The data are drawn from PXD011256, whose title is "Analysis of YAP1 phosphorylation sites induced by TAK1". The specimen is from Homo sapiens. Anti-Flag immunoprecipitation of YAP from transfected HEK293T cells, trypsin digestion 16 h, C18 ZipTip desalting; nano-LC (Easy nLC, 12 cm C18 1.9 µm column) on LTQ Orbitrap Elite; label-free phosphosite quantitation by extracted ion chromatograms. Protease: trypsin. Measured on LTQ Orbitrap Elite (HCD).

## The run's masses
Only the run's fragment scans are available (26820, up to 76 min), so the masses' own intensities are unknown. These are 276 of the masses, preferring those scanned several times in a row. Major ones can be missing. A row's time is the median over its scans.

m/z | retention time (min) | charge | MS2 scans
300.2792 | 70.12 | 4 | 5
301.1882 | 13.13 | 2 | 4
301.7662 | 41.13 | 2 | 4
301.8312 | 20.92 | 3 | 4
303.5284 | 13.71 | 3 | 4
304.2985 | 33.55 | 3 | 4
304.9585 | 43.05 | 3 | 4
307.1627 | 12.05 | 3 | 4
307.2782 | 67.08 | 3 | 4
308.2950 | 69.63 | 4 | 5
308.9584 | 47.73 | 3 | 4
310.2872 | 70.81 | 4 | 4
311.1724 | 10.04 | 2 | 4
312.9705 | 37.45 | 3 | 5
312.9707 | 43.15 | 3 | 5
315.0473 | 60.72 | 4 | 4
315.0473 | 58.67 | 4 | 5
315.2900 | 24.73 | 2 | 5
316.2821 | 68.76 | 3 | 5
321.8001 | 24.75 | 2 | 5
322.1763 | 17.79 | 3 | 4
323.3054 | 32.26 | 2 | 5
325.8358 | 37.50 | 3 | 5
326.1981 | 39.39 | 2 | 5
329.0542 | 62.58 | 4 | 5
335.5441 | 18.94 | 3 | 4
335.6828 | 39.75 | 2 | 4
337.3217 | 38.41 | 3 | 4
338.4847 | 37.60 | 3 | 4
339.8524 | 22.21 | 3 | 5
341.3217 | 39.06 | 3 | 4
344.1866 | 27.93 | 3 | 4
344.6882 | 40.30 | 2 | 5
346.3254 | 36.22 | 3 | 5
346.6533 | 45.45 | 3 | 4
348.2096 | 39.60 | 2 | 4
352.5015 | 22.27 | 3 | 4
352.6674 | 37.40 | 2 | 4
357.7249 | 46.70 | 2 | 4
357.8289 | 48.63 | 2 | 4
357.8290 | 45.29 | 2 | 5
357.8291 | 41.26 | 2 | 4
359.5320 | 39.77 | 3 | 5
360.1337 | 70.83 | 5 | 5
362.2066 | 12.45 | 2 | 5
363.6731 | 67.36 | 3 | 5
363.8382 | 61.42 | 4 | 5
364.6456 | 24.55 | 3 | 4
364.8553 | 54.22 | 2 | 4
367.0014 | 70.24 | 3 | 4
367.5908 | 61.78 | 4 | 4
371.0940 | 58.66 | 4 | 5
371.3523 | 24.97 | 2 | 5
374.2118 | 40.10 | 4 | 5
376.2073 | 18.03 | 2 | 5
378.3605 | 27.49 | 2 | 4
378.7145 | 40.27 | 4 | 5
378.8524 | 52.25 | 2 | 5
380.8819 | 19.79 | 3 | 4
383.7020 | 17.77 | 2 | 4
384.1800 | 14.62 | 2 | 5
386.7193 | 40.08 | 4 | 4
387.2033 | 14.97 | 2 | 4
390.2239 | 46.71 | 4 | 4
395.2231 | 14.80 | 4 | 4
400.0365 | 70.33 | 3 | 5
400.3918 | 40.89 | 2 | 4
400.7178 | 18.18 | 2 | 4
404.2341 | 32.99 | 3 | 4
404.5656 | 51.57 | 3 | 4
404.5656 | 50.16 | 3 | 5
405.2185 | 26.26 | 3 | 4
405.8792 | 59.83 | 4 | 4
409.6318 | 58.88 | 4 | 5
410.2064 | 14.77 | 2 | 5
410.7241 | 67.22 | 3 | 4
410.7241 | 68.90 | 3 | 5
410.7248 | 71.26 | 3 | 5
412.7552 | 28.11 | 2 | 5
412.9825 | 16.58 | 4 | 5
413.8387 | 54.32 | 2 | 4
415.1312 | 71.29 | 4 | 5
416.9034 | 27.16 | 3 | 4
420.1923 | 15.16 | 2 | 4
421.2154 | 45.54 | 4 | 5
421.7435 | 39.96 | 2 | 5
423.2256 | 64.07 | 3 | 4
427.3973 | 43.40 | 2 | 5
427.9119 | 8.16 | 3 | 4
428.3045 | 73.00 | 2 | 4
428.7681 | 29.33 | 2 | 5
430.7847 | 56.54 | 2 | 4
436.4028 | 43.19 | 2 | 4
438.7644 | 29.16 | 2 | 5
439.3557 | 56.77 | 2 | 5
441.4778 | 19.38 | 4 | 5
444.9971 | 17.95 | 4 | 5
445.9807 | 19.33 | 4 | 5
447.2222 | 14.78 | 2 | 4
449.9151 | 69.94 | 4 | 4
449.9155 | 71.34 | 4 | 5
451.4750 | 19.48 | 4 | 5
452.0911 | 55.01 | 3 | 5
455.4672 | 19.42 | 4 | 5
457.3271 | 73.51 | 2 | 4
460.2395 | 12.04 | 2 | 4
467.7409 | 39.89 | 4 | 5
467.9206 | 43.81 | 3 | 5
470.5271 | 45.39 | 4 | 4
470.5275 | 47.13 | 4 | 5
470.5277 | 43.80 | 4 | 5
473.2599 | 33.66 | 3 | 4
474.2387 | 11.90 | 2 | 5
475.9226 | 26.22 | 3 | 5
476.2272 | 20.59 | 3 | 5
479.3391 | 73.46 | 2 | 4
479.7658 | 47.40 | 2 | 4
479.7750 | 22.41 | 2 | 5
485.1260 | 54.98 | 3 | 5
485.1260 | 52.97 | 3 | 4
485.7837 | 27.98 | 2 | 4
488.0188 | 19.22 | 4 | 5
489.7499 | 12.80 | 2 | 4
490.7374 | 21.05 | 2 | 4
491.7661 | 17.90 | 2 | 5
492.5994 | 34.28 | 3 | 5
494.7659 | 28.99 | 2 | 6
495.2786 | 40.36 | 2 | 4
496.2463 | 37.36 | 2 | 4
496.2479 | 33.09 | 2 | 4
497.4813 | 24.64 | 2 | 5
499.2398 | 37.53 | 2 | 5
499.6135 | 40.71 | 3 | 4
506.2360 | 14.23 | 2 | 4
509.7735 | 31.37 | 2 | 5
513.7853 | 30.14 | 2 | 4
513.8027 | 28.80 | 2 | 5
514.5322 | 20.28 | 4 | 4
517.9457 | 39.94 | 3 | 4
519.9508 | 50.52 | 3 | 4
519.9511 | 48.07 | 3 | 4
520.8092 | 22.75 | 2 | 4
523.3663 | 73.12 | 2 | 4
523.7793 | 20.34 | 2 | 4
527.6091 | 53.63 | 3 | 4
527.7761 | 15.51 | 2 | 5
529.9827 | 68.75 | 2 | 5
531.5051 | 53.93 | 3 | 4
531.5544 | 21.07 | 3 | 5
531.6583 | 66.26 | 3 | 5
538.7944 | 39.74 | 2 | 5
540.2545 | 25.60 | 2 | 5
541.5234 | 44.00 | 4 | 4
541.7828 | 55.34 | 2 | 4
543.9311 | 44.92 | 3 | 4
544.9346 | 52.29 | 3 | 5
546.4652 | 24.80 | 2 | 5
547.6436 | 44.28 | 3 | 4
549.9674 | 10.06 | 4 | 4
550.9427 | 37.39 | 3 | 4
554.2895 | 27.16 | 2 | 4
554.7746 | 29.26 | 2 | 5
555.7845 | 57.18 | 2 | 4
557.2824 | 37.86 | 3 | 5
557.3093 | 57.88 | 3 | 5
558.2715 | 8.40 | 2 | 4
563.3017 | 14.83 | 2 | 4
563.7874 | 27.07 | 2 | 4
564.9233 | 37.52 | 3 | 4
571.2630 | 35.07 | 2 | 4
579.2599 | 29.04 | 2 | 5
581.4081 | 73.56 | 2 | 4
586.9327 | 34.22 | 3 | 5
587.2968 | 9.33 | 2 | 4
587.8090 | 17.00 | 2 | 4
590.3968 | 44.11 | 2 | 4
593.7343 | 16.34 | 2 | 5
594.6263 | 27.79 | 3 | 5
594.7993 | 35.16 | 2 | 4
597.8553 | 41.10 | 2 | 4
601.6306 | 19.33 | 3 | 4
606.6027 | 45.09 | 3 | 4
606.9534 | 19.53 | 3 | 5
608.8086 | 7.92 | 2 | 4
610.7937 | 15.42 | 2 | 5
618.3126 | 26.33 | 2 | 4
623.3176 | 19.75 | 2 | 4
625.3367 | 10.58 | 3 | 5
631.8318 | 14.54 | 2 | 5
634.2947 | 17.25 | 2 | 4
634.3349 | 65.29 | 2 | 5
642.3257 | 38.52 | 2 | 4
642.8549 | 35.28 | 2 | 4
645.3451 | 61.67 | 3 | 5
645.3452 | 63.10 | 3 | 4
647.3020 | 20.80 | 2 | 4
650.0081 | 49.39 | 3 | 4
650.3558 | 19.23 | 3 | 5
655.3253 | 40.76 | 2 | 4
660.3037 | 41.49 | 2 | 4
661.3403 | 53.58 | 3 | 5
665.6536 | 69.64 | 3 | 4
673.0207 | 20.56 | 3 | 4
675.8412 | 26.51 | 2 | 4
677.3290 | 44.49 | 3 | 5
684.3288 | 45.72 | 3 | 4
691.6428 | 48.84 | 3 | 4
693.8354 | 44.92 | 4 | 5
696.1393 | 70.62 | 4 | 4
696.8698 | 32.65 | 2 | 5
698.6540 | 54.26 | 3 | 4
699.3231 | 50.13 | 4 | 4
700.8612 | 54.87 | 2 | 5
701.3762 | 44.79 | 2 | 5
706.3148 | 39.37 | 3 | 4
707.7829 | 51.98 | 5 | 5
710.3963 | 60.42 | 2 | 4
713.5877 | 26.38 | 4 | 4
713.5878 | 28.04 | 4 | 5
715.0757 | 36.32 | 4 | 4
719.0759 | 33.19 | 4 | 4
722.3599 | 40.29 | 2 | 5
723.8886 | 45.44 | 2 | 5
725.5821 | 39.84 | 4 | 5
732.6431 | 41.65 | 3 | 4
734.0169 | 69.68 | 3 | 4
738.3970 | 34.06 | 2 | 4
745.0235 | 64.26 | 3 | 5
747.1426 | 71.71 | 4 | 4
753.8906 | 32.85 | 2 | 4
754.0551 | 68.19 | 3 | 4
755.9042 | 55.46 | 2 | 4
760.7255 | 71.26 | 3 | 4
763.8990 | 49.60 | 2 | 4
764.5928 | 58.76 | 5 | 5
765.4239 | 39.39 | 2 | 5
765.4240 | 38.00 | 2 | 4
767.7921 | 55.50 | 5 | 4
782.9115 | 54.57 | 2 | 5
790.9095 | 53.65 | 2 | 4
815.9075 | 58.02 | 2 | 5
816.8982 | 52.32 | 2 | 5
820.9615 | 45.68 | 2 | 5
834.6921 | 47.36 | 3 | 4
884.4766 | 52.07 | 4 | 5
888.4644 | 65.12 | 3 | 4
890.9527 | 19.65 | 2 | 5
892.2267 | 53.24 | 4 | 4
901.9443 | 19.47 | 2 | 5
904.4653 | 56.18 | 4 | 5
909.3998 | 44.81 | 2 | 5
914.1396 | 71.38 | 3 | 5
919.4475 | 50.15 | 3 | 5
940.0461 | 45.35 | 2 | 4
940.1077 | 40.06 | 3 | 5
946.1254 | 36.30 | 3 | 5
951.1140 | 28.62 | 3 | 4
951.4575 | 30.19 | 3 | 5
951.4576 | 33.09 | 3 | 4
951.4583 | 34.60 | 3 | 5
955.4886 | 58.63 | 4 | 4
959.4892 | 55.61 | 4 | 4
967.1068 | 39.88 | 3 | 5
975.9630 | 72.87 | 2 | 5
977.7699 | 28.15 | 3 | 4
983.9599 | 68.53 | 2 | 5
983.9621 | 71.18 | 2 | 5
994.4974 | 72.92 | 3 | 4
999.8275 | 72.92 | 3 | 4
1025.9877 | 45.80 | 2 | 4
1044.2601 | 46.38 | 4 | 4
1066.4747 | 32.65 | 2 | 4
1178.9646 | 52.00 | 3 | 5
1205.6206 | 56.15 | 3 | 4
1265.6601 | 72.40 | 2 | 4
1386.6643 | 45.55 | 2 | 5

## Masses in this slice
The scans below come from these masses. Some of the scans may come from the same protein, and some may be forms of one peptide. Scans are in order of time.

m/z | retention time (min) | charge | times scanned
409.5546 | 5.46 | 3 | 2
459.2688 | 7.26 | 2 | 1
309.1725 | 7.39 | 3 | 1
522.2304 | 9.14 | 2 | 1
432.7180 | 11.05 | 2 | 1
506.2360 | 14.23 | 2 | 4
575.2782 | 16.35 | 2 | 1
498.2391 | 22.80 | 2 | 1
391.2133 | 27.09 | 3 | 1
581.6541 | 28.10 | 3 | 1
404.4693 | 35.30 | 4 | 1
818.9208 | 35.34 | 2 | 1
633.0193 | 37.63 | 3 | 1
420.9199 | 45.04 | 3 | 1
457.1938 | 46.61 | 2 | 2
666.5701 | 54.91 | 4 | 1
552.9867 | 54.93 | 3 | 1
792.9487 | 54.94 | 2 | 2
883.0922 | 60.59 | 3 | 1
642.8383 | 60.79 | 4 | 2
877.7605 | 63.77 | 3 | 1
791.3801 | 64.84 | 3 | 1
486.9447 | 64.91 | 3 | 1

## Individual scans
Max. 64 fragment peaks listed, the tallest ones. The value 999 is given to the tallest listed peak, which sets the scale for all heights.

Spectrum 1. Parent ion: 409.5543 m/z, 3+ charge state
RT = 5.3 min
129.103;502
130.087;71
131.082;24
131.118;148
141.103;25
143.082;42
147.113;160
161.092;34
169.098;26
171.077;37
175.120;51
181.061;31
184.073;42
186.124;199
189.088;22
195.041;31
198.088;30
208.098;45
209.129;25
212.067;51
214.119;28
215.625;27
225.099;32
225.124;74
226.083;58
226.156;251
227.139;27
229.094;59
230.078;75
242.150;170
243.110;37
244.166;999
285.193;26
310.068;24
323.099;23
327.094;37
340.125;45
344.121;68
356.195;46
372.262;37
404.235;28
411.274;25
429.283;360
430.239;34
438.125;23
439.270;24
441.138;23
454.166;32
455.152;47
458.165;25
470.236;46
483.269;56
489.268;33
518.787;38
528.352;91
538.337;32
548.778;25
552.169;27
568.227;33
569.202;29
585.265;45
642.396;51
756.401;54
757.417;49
Fragment assignments: 244.166 = y2 | 129.103 = y1-H2O | 429.283 = y4 | 226.156 = y2-H2O | 186.124 = GK internal | 242.150 = b2 | 147.113 = y1 | 528.352 = y5 | 230.078 = ND internal | 225.124 = b2-NH3 | 130.087 = y1-NH3 | 344.121 = NND internal | 229.094 = NN internal | 642.396 = y6 | 757.417 = y7 | 470.236 = b4 | 356.195 = b3 | 585.265 = b5 | 372.262 = y3 | 243.110 = QN internal | 214.119 = NV internal | 227.139 = y2-NH3 | 285.193 = VGK internal | 548.778 = y10-NH3^2+ | 458.165 = NNDN internal | 411.274 = y4-H2O
ID: IQNNDNVGKPK (prob. 0.99)
From: Serine/arginine-rich splicing factor 4 (SRSF4, Q08170)

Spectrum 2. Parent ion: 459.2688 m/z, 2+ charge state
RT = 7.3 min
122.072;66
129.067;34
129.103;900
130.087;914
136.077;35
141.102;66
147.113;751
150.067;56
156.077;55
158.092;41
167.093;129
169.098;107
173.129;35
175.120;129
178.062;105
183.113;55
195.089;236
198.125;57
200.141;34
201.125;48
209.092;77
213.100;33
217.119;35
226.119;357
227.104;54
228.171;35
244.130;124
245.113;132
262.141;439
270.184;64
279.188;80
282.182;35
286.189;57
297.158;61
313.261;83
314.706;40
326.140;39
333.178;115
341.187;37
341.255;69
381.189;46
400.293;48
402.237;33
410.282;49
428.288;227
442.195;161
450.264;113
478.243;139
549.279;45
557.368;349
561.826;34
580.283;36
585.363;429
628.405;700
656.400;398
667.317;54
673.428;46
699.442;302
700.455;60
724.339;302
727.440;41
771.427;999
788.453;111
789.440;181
Fragment assignments: 771.427 = b7 | 130.087 = y1-NH3 | 129.103 = y1-H2O | 147.113 = y1 | 628.405 = a6 | 262.141 = y2 | 656.400 = b6 | 789.440 = y7 | 245.113 = y2-NH3 | 244.130 = y2-H2O | 450.264 = p-H2O^2+ | 313.261 = a3 | 341.255 = b3 | 228.171 = b2
ID: KVLDLSDK (prob. 0.98)
From: WD repeat-containing protein 72 (WDR72, Q3MJ13)

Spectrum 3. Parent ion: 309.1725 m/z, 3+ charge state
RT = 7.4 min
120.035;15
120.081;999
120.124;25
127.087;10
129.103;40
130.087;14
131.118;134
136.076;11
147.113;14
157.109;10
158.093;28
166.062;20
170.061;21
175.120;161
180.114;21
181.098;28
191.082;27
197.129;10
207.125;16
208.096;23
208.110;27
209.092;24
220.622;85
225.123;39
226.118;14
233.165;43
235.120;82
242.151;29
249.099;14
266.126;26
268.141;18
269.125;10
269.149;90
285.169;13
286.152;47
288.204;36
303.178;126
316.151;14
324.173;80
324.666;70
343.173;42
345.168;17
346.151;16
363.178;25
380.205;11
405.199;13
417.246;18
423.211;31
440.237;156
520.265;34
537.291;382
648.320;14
Fragment assignments: 120.081 = immonium F | 537.291 = y4 | 175.120 = y1 | 440.237 = y3 | 303.178 = y2 | 269.149 = y4^2+ | 220.622 = y3^2+ | 235.120 = PH internal | 324.666 = y5-NH3^2+ | 286.152 = y2-NH3 | 233.165 = a2 | 520.265 = y4-NH3 | 423.211 = y3-NH3 | 242.151 = LQ internal | 158.093 = y1-NH3 | 266.126 = HQ internal | 363.178 = QPH internal | 207.125 = PH-CO internal | 226.118 = QP internal | 648.320 = y5-NH3 | 285.169 = y2-H2O | 157.109 = y1-H2O
ID: FLQPHQR (prob. 0.99)
From: Protein SDA1 homolog (SDAD1, Q9NVU7)

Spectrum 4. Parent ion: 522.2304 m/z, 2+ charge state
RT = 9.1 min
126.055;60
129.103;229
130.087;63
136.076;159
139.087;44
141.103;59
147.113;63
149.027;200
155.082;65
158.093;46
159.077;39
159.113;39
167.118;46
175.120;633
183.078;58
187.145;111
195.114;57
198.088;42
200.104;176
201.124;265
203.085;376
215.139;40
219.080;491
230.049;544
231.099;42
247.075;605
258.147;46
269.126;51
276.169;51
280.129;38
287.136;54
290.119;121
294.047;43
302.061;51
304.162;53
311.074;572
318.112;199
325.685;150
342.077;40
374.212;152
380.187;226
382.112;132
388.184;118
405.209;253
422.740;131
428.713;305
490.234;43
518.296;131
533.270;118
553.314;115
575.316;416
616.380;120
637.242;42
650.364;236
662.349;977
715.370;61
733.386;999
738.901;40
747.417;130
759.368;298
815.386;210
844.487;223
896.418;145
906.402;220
Fragment assignments: 733.386 = y7 | 662.349 = y6 | 175.120 = y1 | 247.075 = b2-CH4SO | 311.074 = b2 | 575.316 = y5 | 405.209 = y3 | 318.112 = b3-CH4SO | 896.418 = y8 | 382.112 = b3 | 518.296 = y4 | 388.184 = y3-NH3 | 715.370 = y7-H2O | 287.136 = y2-NH3 | 304.162 = y2 | 158.093 = y1-NH3 | 258.147 = SGL internal | 490.234 = p-CH4SO^2+
ID: M(+15.99)M(+31.99)ASGLTER (prob. 0.90)
From: ATP-binding cassette sub-family F member 2 (ABCF2, Q9UG63)

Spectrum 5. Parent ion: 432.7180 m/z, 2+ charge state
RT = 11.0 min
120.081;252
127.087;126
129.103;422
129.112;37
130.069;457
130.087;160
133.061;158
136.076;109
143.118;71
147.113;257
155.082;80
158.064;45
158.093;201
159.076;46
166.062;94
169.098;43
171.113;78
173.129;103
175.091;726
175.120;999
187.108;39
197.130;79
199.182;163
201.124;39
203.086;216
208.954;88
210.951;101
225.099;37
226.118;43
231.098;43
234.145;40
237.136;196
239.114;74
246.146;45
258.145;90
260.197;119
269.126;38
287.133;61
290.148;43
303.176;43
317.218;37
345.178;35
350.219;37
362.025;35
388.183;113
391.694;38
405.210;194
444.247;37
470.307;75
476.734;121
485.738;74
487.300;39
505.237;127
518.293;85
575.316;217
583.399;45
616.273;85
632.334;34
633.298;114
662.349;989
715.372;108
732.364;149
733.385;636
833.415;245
Compared with scan 4, the neutral mass is about 179.02 Da lighter. Shared peaks include that scan's y1, y3, y4, y5, y6 and y7. Shifted by that mass: scan 4's b3 to 203.086 (b2 here).
Fragment assignments: 175.120 = y1 | 662.349 = y6 | 175.091 = a2 | 733.385 = y7 | 575.316 = y5 | 203.086 = b2 | 158.093 = y1-NH3 | 405.210 = y3 | 388.183 = y3-NH3 | 715.372 = y7-H2O | 258.145 = SGL internal | 518.293 = y4 | 171.113 = GL internal | 143.118 = GL-CO internal | 287.133 = y2-NH3 | 159.076 = AS internal | 231.098 = TE internal
ID: MASGLTER (prob. 0.99)
From: ATP-binding cassette sub-family F member 2 (ABCF2, Q9UG63)

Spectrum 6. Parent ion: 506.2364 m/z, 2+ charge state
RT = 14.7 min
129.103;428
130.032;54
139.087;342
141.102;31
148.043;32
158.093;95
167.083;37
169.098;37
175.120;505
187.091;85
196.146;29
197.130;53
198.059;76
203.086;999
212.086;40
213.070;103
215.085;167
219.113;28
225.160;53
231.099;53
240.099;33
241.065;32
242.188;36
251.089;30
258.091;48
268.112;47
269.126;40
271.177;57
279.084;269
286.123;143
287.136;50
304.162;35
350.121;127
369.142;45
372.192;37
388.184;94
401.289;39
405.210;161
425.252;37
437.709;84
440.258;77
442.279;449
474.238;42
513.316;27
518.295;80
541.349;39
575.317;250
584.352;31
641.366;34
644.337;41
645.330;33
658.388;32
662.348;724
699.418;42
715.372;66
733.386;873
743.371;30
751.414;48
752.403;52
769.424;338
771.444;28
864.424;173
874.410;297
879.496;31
Compared with scan 4, the neutral mass is about 31.99 Da lighter. The peaks in common include scan 4's y1, y2, y3, y4, y5, y6 and y7. Shifted by that mass: scan 4's b2 to 279.084, b3 to 350.121, y8 to 864.424.
Fragment assignments: 203.086 = MA internal | 733.386 = y7 | 662.348 = y6 | 175.120 = y1 | 279.084 = b2 | 575.317 = y5 | 864.424 = y8 | 215.085 = b2-CH4SO | 405.210 = y3 | 286.123 = b3-CH4SO | 350.121 = b3 | 158.093 = y1-NH3 | 388.184 = y3-NH3 | 518.295 = y4 | 715.372 = y7-H2O | 231.099 = TE internal | 287.136 = y2-NH3 | 474.238 = p-CH4SO^2+ | 644.337 = y6-H2O | 304.162 = y2 | 251.089 = a2
ID: M(+15.99)MASGLTER (prob. 0.98)
From: ATP-binding cassette sub-family F member 2 (ABCF2, Q9UG63)

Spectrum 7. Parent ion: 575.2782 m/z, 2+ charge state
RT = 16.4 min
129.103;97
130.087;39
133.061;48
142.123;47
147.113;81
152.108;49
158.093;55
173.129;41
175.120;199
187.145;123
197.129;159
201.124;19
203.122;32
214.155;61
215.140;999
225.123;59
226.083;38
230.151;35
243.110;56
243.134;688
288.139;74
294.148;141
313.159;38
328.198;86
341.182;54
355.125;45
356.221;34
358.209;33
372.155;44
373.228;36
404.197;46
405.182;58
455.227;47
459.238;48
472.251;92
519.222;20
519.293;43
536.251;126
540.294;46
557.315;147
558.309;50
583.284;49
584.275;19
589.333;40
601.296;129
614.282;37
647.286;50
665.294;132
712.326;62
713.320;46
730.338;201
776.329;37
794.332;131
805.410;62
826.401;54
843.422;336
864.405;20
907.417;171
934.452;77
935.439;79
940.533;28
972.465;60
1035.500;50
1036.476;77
Fragment assignments: 215.140 = a2 | 243.134 = b2 | 843.422 = y7-CH4SO | 730.338 = y6-CH4SO | 907.417 = y7 | 294.148 = y2 | 665.294 = y5 | 794.332 = y6 | 601.296 = y5-CH4SO | 536.251 = y4 | 129.103 = y1-H2O | 472.251 = y4-CH4SO | 147.113 = y1 | 1036.476 = y8 | 972.465 = y8-CH4SO | 225.123 = b2-H2O | 405.182 = y3-NH3 | 243.110 = NQ internal | 647.286 = y5-H2O | 404.197 = y3-H2O | 372.155 = ENQ internal | 130.087 = y1-NH3 | 776.329 = y6-H2O | 230.151 = y2-CH4SO | 356.221 = b3 | 358.209 = y3-CH4SO | 519.222 = y4-NH3
ID: LELEENQM(+15.99)K (prob. 0.99)
From: ATP-binding cassette sub-family F member 2 (ABCF2, Q9UG63)
Likely co-fragmented peptide: ITESEEVVSR/2 at m/z 574.80, with 175.120 = y1 | 589.333 = y5 | 805.410 = y7 | 934.452 = y8 | 1035.500 = y9

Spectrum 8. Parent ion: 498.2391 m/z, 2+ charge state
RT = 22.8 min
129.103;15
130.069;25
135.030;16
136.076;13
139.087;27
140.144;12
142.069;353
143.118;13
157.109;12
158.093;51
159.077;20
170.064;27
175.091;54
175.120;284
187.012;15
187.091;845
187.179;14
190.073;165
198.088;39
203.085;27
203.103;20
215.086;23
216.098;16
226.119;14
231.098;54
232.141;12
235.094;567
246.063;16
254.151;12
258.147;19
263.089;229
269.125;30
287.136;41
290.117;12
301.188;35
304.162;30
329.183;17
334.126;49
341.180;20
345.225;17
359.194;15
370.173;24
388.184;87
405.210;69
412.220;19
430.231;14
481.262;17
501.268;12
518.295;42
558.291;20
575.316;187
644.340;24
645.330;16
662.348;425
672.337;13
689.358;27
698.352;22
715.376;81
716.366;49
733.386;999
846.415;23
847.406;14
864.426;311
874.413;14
Relative to scan 6, the neutral mass is about 15.99 Da lighter. The peaks in common include scan 6's y1, y2, y3, y4, y5, y6, y7 and y8. Shifted by that mass: that scan's b2 to 263.089, b3 to 334.126.
Fragment assignments: 733.386 = y7 | 235.094 = a2 | 662.348 = y6 | 864.426 = y8 | 175.120 = y1 | 263.089 = b2 | 575.316 = y5 | 388.184 = y3-NH3 | 715.376 = y7-H2O | 405.210 = y3 | 175.091 = MA-CO internal | 231.098 = TE internal | 158.093 = y1-NH3 | 334.126 = b3 | 716.366 = y7-NH3 | 518.295 = y4 | 287.136 = y2-NH3 | 198.088 = ASG-H2O internal | 304.162 = y2 | 203.085 = MA internal | 644.340 = y6-H2O | 846.415 = y8-H2O | 558.291 = y5-NH3 | 203.103 = TE-CO internal | 159.077 = AS internal | 258.147 = SGL internal | 329.183 = ASGL internal | 216.098 = ASG internal | 359.194 = SGLT internal | 847.406 = y8-NH3 | 157.109 = y1-H2O | 290.117 = MAS internal | 501.268 = y4-NH3
ID: MMASGLTER (prob. 0.99)
From: ATP-binding cassette sub-family F member 2 (ABCF2, Q9UG63)

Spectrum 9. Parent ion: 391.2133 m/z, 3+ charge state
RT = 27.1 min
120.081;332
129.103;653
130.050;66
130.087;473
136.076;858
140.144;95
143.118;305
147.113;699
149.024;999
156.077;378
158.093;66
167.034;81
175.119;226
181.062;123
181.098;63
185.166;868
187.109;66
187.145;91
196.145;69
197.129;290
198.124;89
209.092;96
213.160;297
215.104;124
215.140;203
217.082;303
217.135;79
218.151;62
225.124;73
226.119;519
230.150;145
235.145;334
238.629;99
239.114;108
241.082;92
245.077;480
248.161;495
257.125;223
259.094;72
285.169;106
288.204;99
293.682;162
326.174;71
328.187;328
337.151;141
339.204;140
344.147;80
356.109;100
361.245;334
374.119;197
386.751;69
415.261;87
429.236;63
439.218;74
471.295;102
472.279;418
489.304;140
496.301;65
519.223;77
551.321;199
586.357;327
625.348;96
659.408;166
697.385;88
Fragment assignments: 185.166 = a2 | 147.113 = y1 | 129.103 = y1-H2O | 248.161 = y2 | 130.087 = y1-NH3 | 472.279 = y4-NH3 | 361.245 = y3 | 328.187 = b3 | 586.357 = y5 | 213.160 = b2 | 374.119 = DEE internal | 293.682 = y5^2+ | 230.150 = y2-H2O | 489.304 = y4 | 339.204 = PQL internal | 285.169 = y5-NH3^2+ | 471.295 = y4-H2O | 356.109 = DEE-H2O internal | 697.385 = y6-H2O | 344.147 = VDE internal | 439.218 = b4-H2O
ID: LVDEEPQLTK (prob. 0.99)
From: ATP-binding cassette sub-family F member 2 (ABCF2, Q9UG63)

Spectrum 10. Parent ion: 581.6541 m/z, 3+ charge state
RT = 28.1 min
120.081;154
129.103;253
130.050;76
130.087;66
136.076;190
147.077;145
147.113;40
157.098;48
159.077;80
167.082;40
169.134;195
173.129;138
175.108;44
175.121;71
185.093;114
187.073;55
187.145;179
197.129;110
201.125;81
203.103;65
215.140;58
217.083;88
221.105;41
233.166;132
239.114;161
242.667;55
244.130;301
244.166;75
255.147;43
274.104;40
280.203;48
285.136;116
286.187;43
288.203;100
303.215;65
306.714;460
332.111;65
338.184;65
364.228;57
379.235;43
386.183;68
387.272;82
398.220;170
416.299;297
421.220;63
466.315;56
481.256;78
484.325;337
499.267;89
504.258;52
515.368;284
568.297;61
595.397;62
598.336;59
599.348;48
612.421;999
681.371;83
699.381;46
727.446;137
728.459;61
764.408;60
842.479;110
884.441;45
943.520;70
Fragment assignments: 612.421 = y5 | 306.714 = y5^2+ | 416.299 = y3 | 515.368 = y4 | 129.103 = y1-H2O | 169.134 = PV-CO internal | 398.220 = b3 | 239.114 = HT internal | 120.081 = immonium F | 173.129 = TV-CO internal | 727.446 = y6 | 233.166 = a2 | 285.136 = FH internal | 185.093 = TT-H2O internal | 842.479 = y7 | 197.129 = PV internal | 499.267 = b4 | 217.083 = TD internal | 681.371 = b6-H2O | 201.125 = TV internal | 481.256 = b4-H2O | 943.520 = y8 | 386.183 = FHT internal | 130.087 = y1-NH3 | 338.184 = HTV internal | 303.215 = y2 | 203.103 = TT internal | 332.111 = TDD internal | 595.397 = y5-NH3 | 598.336 = b5 | 364.228 = y6^2+ | 466.315 = PVIR internal | 699.381 = b6 | 175.108 = TT-CO internal | 286.187 = y2-NH3 | 221.105 = HT-H2O internal | 147.113 = y1
ID: IFHTVTTTDDPVIRK (prob. 0.99)
From: Eukaryotic translation initiation factor 3 subunit D (EIF3D, O15371)

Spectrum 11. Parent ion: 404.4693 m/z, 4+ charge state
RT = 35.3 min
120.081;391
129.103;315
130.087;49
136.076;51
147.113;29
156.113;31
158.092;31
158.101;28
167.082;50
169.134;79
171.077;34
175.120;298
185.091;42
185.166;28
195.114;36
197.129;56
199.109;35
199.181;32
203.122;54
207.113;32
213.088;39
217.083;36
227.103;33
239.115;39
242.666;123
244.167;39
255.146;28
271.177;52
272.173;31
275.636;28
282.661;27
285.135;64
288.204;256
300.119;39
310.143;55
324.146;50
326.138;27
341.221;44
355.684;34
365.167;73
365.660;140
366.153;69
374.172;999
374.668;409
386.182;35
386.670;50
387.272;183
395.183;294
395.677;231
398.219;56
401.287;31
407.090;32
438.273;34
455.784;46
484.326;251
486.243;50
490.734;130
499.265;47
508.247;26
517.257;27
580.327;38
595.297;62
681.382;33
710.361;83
Compared with scan 10, this peptide measures about 128.09 Da lighter. Shared peaks include that scan's b3 and b4. Shifted by that mass, divided by the ion's charge: that scan's y2 to 175.120 (y1 here), y3 to 288.204 (y2 here), y4 to 387.272 (y3 here), y5 to 484.326 (y4 here), y5^2+ to 242.666 (y4^2+ here).
Fragment assignments: 120.081 = immonium F | 175.120 = y1 | 288.204 = y2 | 484.326 = y4 | 387.272 = y3 | 242.666 = y4^2+ | 398.219 = b3 | 271.177 = y2-NH3 | 499.265 = b4 | 580.327 = b5-H2O | 386.182 = FHT internal | 158.092 = y1-NH3
ID: IFHTVTTTDDPVIR (prob. 0.90)
From: Eukaryotic translation initiation factor 3 subunit D (EIF3D, O15371)

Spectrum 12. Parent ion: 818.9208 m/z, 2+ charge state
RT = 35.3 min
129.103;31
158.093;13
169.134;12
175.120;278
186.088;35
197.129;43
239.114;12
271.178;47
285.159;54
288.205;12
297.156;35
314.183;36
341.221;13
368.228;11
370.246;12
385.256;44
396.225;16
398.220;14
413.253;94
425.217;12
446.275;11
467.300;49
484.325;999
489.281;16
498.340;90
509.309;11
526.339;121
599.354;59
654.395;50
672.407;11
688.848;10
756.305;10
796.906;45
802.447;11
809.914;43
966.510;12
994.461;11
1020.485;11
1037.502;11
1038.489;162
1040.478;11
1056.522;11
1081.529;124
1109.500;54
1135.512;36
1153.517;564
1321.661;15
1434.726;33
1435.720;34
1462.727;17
Fragment assignments: 484.325 = y4 | 1153.517 = b10 | 175.120 = y1 | 1038.489 = b9 | 599.354 = y5 | 467.300 = y4-NH3 | 271.178 = y2-NH3 | 809.914 = p-H2O^2+ | 197.129 = PV internal | 1135.512 = b10-H2O | 1435.720 = a13 M+1 | 1434.726 = a13 | 1462.727 = b13 | 398.220 = b3 | 158.093 = y1-NH3 | 370.246 = y3-NH3 | 169.134 = PV-CO internal | 239.114 = HT internal | 288.205 = y2 | 1020.485 = b9-H2O | 688.848 = y12^2+
ID: IFHTVTTTDDPVIR with a sodium ion in place of a proton (+21.982 Da); the site is not settled (prob. 0.40)
From: Eukaryotic translation initiation factor 3 subunit D (EIF3D, O15371), if the peptide is right

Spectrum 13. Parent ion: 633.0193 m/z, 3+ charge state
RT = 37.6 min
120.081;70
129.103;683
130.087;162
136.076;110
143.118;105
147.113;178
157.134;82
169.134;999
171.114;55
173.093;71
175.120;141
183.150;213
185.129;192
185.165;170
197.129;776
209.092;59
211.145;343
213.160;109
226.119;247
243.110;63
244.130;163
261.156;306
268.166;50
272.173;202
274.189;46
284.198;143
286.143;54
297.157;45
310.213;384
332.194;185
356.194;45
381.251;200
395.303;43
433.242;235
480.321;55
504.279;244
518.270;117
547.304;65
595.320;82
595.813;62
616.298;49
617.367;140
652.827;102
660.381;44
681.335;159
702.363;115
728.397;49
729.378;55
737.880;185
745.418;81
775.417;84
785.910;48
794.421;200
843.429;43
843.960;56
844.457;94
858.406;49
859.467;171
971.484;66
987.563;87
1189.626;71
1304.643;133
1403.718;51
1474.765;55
Fragment assignments: 169.134 = PV-CO internal | 197.129 = PV internal | 129.103 = y1-H2O | 310.213 = b3 | 211.145 = b2 | 261.156 = y2 | 504.279 = y5 | 433.242 = y4 | 183.150 = a2 | 794.421 = y15^2+ | 381.251 = PVIA internal | 185.129 = IA internal | 737.880 = y14^2+ | 332.194 = y3 | 147.113 = y1 | 859.467 = y8 | 185.165 = VI-CO internal | 244.130 = y2-NH3 | 130.087 = y1-NH3 | 284.198 = VIA internal | 617.367 = y6 | 1304.643 = y12 | 702.363 = y13^2+ | 213.160 = VI internal | 143.118 = AV-CO internal | 652.827 = y12^2+ | 844.457 = y16^2+ M+1 | 987.563 = y9 | 157.134 = IA-CO internal | 595.320 = y11^2+ | 745.418 = y7 | 173.093 = AT internal | 1189.626 = y11 | 243.110 = NQ internal | 843.960 = y16^2+ | 1474.765 = y14 | 171.114 = AV internal | 480.321 = PVIAV internal | 286.143 = AVD internal | 1403.718 = y13 | 728.397 = y7-NH3 | 785.910 = y15-NH3^2+ | 356.194 = NQL internal
ID: IPVIAVDSDKNQLATANK (prob. 0.99)
From: Peroxisomal bifunctional enzyme (EHHADH, Q08426)

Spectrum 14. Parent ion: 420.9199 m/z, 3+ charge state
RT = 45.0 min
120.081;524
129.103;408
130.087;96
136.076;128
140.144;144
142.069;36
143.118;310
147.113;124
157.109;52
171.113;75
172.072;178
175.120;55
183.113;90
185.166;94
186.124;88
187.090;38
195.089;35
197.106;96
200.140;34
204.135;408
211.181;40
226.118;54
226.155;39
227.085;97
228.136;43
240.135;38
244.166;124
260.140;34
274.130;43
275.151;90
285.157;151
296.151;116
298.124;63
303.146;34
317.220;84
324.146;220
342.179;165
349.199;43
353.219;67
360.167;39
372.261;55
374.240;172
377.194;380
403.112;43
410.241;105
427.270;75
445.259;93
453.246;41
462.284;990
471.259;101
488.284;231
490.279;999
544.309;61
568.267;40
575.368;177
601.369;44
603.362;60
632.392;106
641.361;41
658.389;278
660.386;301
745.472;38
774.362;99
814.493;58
Fragment assignments: 490.279 = b4 | 462.284 = a4 | 129.103 = y1-H2O | 204.135 = y2 | 377.194 = b3 | 660.386 = b6 | 658.389 = y7 | 488.284 = y5 | 575.368 = a5 | 374.240 = y4 | 342.179 = GLNG internal | 285.157 = GLN internal | 136.076 = immonium Y | 147.113 = y1 | 632.392 = a6 | 471.259 = y5-NH3 | 130.087 = y1-NH3 | 186.124 = y2-H2O | 317.220 = y3 | 544.309 = y11-NH3^2+ | 603.362 = b5 | 601.369 = y6 | 228.136 = GIG internal | 349.199 = a3 | 641.361 = y7-NH3 | 360.167 = b3-NH3 | 303.146 = b2-NH3
ID: RYGLIGLNGIGK (prob. 0.99)
From: ATP-binding cassette sub-family F member 2 (ABCF2, Q9UG63)

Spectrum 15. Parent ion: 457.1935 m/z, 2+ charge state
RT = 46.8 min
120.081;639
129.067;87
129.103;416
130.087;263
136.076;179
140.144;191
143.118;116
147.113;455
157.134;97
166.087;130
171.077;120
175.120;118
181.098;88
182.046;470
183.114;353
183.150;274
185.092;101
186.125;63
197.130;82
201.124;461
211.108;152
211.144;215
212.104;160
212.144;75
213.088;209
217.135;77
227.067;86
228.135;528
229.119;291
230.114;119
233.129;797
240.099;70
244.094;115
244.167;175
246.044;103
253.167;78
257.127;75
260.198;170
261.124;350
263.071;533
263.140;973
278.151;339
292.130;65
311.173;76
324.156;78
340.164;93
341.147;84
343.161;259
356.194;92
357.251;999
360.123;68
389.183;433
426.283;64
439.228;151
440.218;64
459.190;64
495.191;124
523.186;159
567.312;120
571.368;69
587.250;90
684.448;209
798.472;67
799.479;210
Fragment assignments: 263.140 = y2 | 120.081 = immonium F | 263.071 = b2 | 136.076 = immonium Y | 523.186 = b4 | 166.087 = y1 | 495.191 = a4 | 587.250 = b5-CH4SO | 360.123 = b3 | 459.190 = b4-CH4SO
ID: DM(+15.99)PYQPF (prob. 0.98)
From: Eukaryotic translation initiation factor 3 subunit D (EIF3D, O15371)

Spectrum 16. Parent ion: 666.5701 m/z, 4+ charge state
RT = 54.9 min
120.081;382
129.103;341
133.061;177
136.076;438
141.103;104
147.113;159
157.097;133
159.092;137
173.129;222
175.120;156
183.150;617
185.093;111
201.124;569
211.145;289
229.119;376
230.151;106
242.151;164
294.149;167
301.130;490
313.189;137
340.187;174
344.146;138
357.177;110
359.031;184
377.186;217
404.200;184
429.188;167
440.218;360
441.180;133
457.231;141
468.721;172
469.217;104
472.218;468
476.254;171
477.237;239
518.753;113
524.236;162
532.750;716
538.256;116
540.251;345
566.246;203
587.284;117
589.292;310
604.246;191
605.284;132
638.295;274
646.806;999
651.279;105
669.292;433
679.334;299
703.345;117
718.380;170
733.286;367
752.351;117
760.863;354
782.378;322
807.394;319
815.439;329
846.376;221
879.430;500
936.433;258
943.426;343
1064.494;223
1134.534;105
Fragment assignments: 646.806 = b10^2+ | 532.750 = b8^2+ | 183.150 = PL-CO internal | 201.124 = LS internal | 879.430 = y7-CH4SO | 301.130 = b2 | 472.218 = y7^2+ | 136.076 = immonium Y | 669.292 = y5-CH4SO | 229.119 = LD internal | 733.286 = y5 | 440.218 = y7-CH4SO^2+ | 760.863 = b12^2+ | 540.251 = y4-CH4SO | 943.426 = y7 | 129.103 = y1-H2O | 782.378 = y6-CH4SO | 807.394 = b6 | 589.292 = b9^2+ | 679.334 = b5 | 211.145 = PL internal | 638.295 = b10-NH3^2+ | 936.433 = b7 | 1064.494 = b8 | 173.129 = LS-CO internal | 846.376 = y6 | 377.186 = y3-CH4SO | 566.246 = b4 | 604.246 = y4 | 404.200 = b6^2+ | 340.187 = PLE internal | 468.721 = b7^2+ | 294.149 = y2 | 429.188 = b3 | 242.151 = LQ internal | 524.236 = b8-NH3^2+ | 147.113 = y1 | 457.231 = LDLD internal | 344.146 = DLD internal | 441.180 = y3 | 157.097 = SP-CO internal | 703.345 = b11^2+ | 752.351 = b12-NH3^2+ | 538.256 = a4 | 185.093 = SP internal | 357.177 = QLD internal | 230.151 = y2-CH4SO
ID: YHQHLQEQLDLDLSPLEYM(+15.99)M(+15.99)K (prob. 0.99)
From: ATP-binding cassette sub-family F member 2 (ABCF2, Q9UG63)

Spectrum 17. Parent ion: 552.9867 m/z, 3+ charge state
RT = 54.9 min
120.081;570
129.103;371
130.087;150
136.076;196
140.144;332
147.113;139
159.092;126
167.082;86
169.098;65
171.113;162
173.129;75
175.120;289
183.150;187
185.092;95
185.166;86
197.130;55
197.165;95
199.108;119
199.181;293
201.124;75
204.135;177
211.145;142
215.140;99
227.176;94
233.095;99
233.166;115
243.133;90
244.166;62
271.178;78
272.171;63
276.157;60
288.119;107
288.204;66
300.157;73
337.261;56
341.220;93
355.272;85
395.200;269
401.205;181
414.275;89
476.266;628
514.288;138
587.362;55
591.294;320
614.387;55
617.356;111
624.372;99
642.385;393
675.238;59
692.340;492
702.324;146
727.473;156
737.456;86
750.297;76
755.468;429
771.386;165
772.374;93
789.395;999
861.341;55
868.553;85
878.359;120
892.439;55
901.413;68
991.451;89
Fragment assignments: 789.395 = y7 | 476.266 = y4 | 692.340 = y6 | 755.468 = b7 | 642.385 = b6 | 591.294 = y5 | 199.181 = LL-CO internal | 175.120 = y1 | 395.200 = y7^2+ | 183.150 = LP-CO internal | 401.205 = LTGE internal | 771.386 = y7-H2O | 171.113 = PT-CO internal | 727.473 = a7 | 211.145 = LP internal | 199.108 = PT internal | 288.119 = TGE internal | 215.140 = LT internal | 624.372 = b6-H2O | 227.176 = LL internal | 772.374 = y7-NH3 | 243.133 = EL internal | 737.456 = b7-H2O | 868.553 = b8 | 355.272 = b3 | 271.178 = y2-NH3 | 300.157 = GEL internal | 288.204 = y2 | 337.261 = b3-H2O | 197.130 = LT-H2O internal | 614.387 = a6
ID: KLLTGELLPTDGMIR (prob. 0.99)
From: ATP-binding cassette sub-family F member 2 (ABCF2, Q9UG63)

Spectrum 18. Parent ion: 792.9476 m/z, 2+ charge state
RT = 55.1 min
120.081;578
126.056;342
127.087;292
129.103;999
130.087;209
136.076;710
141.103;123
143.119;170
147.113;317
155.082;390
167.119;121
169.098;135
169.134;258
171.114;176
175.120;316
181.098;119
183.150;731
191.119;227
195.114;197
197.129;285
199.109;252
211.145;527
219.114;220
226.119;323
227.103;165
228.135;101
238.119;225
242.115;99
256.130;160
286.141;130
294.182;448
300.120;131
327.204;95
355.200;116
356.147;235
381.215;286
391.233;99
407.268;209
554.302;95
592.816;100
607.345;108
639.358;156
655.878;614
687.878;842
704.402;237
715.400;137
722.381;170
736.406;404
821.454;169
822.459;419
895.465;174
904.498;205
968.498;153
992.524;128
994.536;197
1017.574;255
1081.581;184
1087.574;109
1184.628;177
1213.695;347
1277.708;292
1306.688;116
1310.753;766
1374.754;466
Fragment assignments: 129.103 = y1-H2O | 687.878 = y12^2+ | 1310.753 = y12-CH4SO | 183.150 = a2 | 655.878 = y12-CH4SO^2+ | 120.081 = immonium F | 211.145 = b2 | 1374.754 = y12 | 294.182 = y2 | 736.406 = y13^2+ | 1213.695 = y11-CH4SO | 147.113 = y1 | 1277.708 = y11 | 381.215 = y3 | 1017.574 = y9-CH4SO | 704.402 = y13-CH4SO^2+ | 130.087 = y1-NH3 | 407.268 = PPVI internal | 904.498 = y8-CH4SO | 1081.581 = y9 | 722.381 = y6 | 821.454 = y7 | 639.358 = y11^2+ | 968.498 = y8 | 391.233 = PPPV internal | 554.302 = PPVIM(+15.99) internal
ID: IPPPVIM(+15.99)VQNVSFK (prob. 0.99)
From: ATP-binding cassette sub-family F member 2 (ABCF2, Q9UG63)

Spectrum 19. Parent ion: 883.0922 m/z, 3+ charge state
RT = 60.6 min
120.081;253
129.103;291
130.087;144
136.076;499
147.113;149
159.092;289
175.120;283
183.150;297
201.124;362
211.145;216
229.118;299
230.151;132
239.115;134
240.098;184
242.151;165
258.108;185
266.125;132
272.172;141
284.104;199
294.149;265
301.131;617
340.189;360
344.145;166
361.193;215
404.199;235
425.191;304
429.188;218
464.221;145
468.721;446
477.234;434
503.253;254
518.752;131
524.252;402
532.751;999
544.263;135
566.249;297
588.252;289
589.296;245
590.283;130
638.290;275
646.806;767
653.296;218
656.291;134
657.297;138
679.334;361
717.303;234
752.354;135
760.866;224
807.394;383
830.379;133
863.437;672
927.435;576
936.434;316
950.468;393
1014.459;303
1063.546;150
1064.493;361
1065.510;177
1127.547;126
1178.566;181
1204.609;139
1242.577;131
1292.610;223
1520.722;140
Compared with scan 16, the neutral mass is about 16.00 Da lighter. The peaks in common include scan 16's b7^2+, b8, b8^2+, b9^2+, b10^2+, b12^2+, y1 and y2. Shifted by that mass: that scan's y3 to 425.191, y4 to 588.252, y5 to 717.303, y6 to 830.379, y7 to 927.435.
Fragment assignments: 532.751 = b8^2+ | 646.806 = b10^2+ | 863.437 = y7-CH4SO | 301.131 = b2 | 927.435 = y7 | 136.076 = immonium Y | 468.721 = b7^2+ | 524.252 = y4-CH4SO | 950.468 = y8-CH4SO | 807.394 = b6 | 201.124 = LS internal | 1064.493 = b8 | 679.334 = b5 | 340.189 = PLE internal | 936.434 = b7 | 425.191 = y3 | 1014.459 = y8 | 229.118 = LD internal | 566.249 = b4 | 183.150 = PL-CO internal | 129.103 = y1-H2O | 588.252 = y4 | 638.290 = b10-NH3^2+ | 294.149 = y2 | 503.253 = PLEY internal | 589.296 = b9^2+ | 404.199 = b6^2+ | 717.303 = y5 | 760.866 = b12^2+ | 1292.610 = b10 | 653.296 = y5-CH4SO | 429.188 = b3 | 211.145 = PL internal | 361.193 = y3-CH4SO | 258.108 = QE internal | 240.098 = QE-H2O internal | 344.145 = DLD internal | 242.151 = LQ internal | 1063.546 = y9-CH4SO | 147.113 = y1 | 464.221 = y7^2+ | 130.087 = y1-NH3 | 1520.722 = b12 | 752.354 = b12-NH3^2+ | 830.379 = y6 | 230.151 = y2-CH4SO | 266.125 = HQ internal | 1242.577 = y10 | 1127.547 = y9
ID: YHQHLQEQLDLDLSPLEYMM(+15.99)K (prob. 0.90); or YHQHLQEQLDLDLSPLEYM(+15.99)MK (prob. 0.05)
The peaks do not settle the modification site.
From: ATP-binding cassette sub-family F member 2 (ABCF2, Q9UG63)

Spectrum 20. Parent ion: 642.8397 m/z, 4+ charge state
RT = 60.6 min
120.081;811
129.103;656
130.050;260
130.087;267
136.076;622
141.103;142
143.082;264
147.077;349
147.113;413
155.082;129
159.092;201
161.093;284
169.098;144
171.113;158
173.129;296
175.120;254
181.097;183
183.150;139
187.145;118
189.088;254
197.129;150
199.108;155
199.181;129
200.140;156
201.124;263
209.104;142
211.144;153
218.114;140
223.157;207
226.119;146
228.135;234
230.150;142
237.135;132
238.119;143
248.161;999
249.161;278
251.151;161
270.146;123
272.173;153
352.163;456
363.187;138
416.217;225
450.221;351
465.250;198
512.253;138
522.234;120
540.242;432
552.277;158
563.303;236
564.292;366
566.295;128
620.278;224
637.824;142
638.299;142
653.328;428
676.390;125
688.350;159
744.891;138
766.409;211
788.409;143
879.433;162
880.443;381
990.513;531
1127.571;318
Fragment assignments: 248.161 = y2 | 120.081 = immonium F | 129.103 = y1-H2O | 990.513 = y9 | 352.163 = DVH internal | 540.242 = b5 | 653.328 = b6 | 147.113 = y1 | 564.292 = y10^2+ | 450.221 = y4 | 1127.571 = y10 | 173.129 = LS-CO internal | 161.093 = a2 | 130.087 = y1-NH3 | 201.124 = LS internal | 189.088 = b2 | 563.303 = y5 | 228.135 = IN internal | 766.409 = b7 | 223.157 = HI-CO internal | 465.250 = DVHI internal | 251.151 = HI internal | 688.350 = y12^2+ | 200.140 = IN-CO internal | 788.409 = y14^2+ | 637.824 = y11^2+ | 230.150 = y2-H2O | 363.187 = y3 | 744.891 = y13^2+ | 237.135 = VH internal | 676.390 = y6 | 522.234 = b5-H2O
ID: STDVHIINLSLTFHGQELLSDTK (prob. 0.99)
From: ATP-binding cassette sub-family F member 2 (ABCF2, Q9UG63)

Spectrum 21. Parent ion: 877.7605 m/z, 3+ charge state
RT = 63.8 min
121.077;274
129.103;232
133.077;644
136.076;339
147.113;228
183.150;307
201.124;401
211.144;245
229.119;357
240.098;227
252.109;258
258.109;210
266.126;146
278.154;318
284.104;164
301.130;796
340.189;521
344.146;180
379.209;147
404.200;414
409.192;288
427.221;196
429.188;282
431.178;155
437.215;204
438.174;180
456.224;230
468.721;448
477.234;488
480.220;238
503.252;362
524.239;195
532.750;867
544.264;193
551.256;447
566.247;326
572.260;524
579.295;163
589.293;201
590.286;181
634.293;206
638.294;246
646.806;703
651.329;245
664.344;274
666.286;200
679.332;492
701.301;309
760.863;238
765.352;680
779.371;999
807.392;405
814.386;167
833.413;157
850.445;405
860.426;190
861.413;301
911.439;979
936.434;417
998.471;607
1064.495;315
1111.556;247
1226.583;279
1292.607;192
Against scan 19, the neutral mass is about 16.00 Da lighter. The peaks in common include scan 19's b7^2+, b8, b8^2+, b9^2+, b10, b10^2+, b12^2+ and y1. Moved by the same mass: scan 19's y2 to 278.154, y3 to 409.192, y4 to 572.260, y5 to 701.301, y6 to 814.386.
Fragment assignments: 911.439 = y7 | 532.750 = b8^2+ | 301.130 = b2 | 646.806 = b10^2+ | 998.471 = y8 | 572.260 = y4 | 340.189 = PLE internal | 679.332 = b5 | 468.721 = b7^2+ | 936.434 = b7 | 404.200 = b6^2+ | 807.392 = b6 | 201.124 = LS internal | 503.252 = PLEY internal | 229.119 = LD internal | 136.076 = immonium Y | 566.247 = b4 | 278.154 = y2 | 1064.495 = b8 | 701.301 = y5 | 183.150 = PL-CO internal | 409.192 = y3 | 429.188 = b3 | 1226.583 = y10 | 1111.556 = y9 | 638.294 = b10-NH3^2+ | 211.144 = PL internal | 760.863 = b12^2+ | 129.103 = y1-H2O | 456.224 = y7^2+ | 147.113 = y1 | 240.098 = QE-H2O internal | 258.109 = QE internal | 634.293 = PLEYM internal | 589.293 = b9^2+ | 427.221 = SPLE internal | 524.239 = b8-NH3^2+ | 1292.607 = b10 | 344.146 = DLD internal | 814.386 = y6 | 379.209 = QHL internal | 266.126 = HQ internal
ID: YHQHLQEQLDLDLSPLEYMMK (prob. 0.99)
From: ATP-binding cassette sub-family F member 2 (ABCF2, Q9UG63)

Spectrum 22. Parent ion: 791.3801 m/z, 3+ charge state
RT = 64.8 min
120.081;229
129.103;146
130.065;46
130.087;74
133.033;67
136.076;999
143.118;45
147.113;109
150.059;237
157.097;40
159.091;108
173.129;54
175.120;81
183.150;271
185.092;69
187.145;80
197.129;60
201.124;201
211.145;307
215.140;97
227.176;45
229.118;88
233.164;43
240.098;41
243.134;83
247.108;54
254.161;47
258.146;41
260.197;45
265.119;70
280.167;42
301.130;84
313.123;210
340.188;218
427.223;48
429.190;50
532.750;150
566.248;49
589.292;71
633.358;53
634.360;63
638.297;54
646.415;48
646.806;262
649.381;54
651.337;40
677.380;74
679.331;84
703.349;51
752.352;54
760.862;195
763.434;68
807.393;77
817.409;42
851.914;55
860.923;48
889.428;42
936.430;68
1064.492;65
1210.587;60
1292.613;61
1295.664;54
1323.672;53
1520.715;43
Compared with scan 21, the neutral mass is about 259.14 Da lighter. Shared peaks include scan 21's b6, b7, b8, b8^2+, b9^2+, b10, b10^2+ and b12^2+. Moved by the same mass: that scan's y4 to 313.123 (y2 here).
Fragment assignments: 136.076 = immonium Y | 211.145 = PL internal | 183.150 = PL-CO internal | 646.806 = b10^2+ | 150.059 = y1 | 340.188 = PLE internal | 313.123 = y2 | 201.124 = LS internal | 760.862 = b12^2+ | 532.750 = b8^2+ | 215.140 = LE-CO internal | 229.118 = LD internal | 301.130 = b2 | 679.331 = b5 | 243.134 = LE internal | 807.393 = b6 | 589.292 = b9^2+ | 185.092 = SP internal | 936.430 = b7 | 1064.492 = b8 | 1292.613 = b10 | 851.914 = b14-H2O^2+ | 173.129 = LS-CO internal | 638.297 = b10-NH3^2+ | 752.352 = b12-NH3^2+ | 703.349 = b11^2+ | 429.190 = b3 | 566.248 = b4 | 860.923 = b14^2+ | 427.223 = SPLE internal | 1520.715 = b12 | 817.409 = b13^2+ | 157.097 = SP-CO internal | 651.337 = a5
ID: YHQHLQEQLDLDLSPLEYM (prob. 0.99)
From: ATP-binding cassette sub-family F member 2 (ABCF2, Q9UG63)

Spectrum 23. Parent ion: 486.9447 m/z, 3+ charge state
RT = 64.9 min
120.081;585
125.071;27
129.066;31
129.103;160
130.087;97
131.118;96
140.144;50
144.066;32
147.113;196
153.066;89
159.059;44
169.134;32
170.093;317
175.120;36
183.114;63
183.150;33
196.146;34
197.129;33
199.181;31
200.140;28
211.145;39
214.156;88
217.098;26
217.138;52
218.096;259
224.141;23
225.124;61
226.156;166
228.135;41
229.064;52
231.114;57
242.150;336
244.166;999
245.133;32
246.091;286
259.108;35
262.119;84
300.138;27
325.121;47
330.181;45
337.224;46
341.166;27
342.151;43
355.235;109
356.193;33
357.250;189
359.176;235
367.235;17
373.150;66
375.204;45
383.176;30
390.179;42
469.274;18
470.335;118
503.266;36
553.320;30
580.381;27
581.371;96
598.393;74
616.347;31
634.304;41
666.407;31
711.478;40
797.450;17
Fragment assignments: 244.166 = y2 | 120.081 = immonium F | 242.150 = LQ internal | 246.091 = b2 | 218.096 = a2 | 359.176 = b3 | 147.113 = y1 | 357.250 = y3 | 226.156 = y2-H2O | 129.103 = y1-H2O | 470.335 = y4 | 355.235 = LQI internal | 130.087 = y1-NH3 | 581.371 = y5-NH3 | 214.156 = LQ-CO internal | 262.119 = FN internal | 598.393 = y5 | 229.064 = b2-NH3 | 217.138 = ML-CO internal | 375.204 = FNL internal | 342.151 = b3-NH3 | 390.179 = QFN internal | 228.135 = NL internal | 634.304 = b5 | 711.478 = y6 | 211.145 = LP internal | 503.266 = LQFN internal | 183.150 = LP-CO internal | 356.193 = NLQ internal | 245.133 = ML internal | 200.140 = NL-CO internal | 341.166 = b3-H2O
ID: NMLQFNLQILPK (prob. 0.99)
From: Eukaryotic translation initiation factor 3 subunit D (EIF3D, O15371)

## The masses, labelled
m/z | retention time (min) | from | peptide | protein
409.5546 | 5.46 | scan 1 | IQNNDNVGKPK | SRSF4
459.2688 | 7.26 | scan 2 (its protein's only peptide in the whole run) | KVLDLSDK | WDR72 (rests on one peptide)
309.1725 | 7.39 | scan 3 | FLQPHQR | SDAD1
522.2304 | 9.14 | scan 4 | M(+15.99)M(+31.99)ASGLTER | ABCF2
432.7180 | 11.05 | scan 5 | MASGLTER | ABCF2
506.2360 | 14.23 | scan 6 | M(+15.99)MASGLTER | ABCF2
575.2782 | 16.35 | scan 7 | LELEENQM(+15.99)K | ABCF2
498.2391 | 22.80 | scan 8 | MMASGLTER | ABCF2
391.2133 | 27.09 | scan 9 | LVDEEPQLTK | ABCF2
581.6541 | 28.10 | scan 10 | IFHTVTTTDDPVIRK | EIF3D
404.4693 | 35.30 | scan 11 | IFHTVTTTDDPVIR | EIF3D
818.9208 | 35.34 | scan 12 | IFHTVTTTDDPVIR, carrying a sodium ion in place of a proton (+21.982 Da) at an undetermined site (only a guess) | EIF3D, if the peptide is right
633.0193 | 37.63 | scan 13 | IPVIAVDSDKNQLATANK | EHHADH
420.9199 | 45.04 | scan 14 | RYGLIGLNGIGK | ABCF2
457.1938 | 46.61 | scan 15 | DM(+15.99)PYQPF | EIF3D
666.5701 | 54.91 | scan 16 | YHQHLQEQLDLDLSPLEYM(+15.99)M(+15.99)K | ABCF2
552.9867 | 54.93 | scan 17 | KLLTGELLPTDGMIR | ABCF2
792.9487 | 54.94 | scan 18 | IPPPVIM(+15.99)VQNVSFK | ABCF2
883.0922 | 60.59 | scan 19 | YHQHLQEQLDLDLSPLEYMM(+15.99)K (site uncertain) | ABCF2
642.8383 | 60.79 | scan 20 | STDVHIINLSLTFHGQELLSDTK | ABCF2
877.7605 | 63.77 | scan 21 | YHQHLQEQLDLDLSPLEYMMK | ABCF2
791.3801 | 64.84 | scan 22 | YHQHLQEQLDLDLSPLEYM | ABCF2
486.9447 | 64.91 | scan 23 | NMLQFNLQILPK | EIF3D

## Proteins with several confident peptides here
- Scans 4, 5, 6, 7, 8, 9, 14, 16, 17, 18, 19, 20, 21 and 22: 10 peptides of ATP-binding cassette sub-family F member 2 (ABCF2, Q9UG63). These scans cover residues 83-105, 113-124, 318-326, 366-374, 391-404, 441-455, 465-485 and 609-618 of its 623 residues.
- Scans 10, 11, 15 and 23: 4 peptides of Eukaryotic translation initiation factor 3 subunit D (EIF3D, O15371). These scans cover residues 27-33, 113-124 and 223-237 of its 548 residues. Scan 12 may belong here too.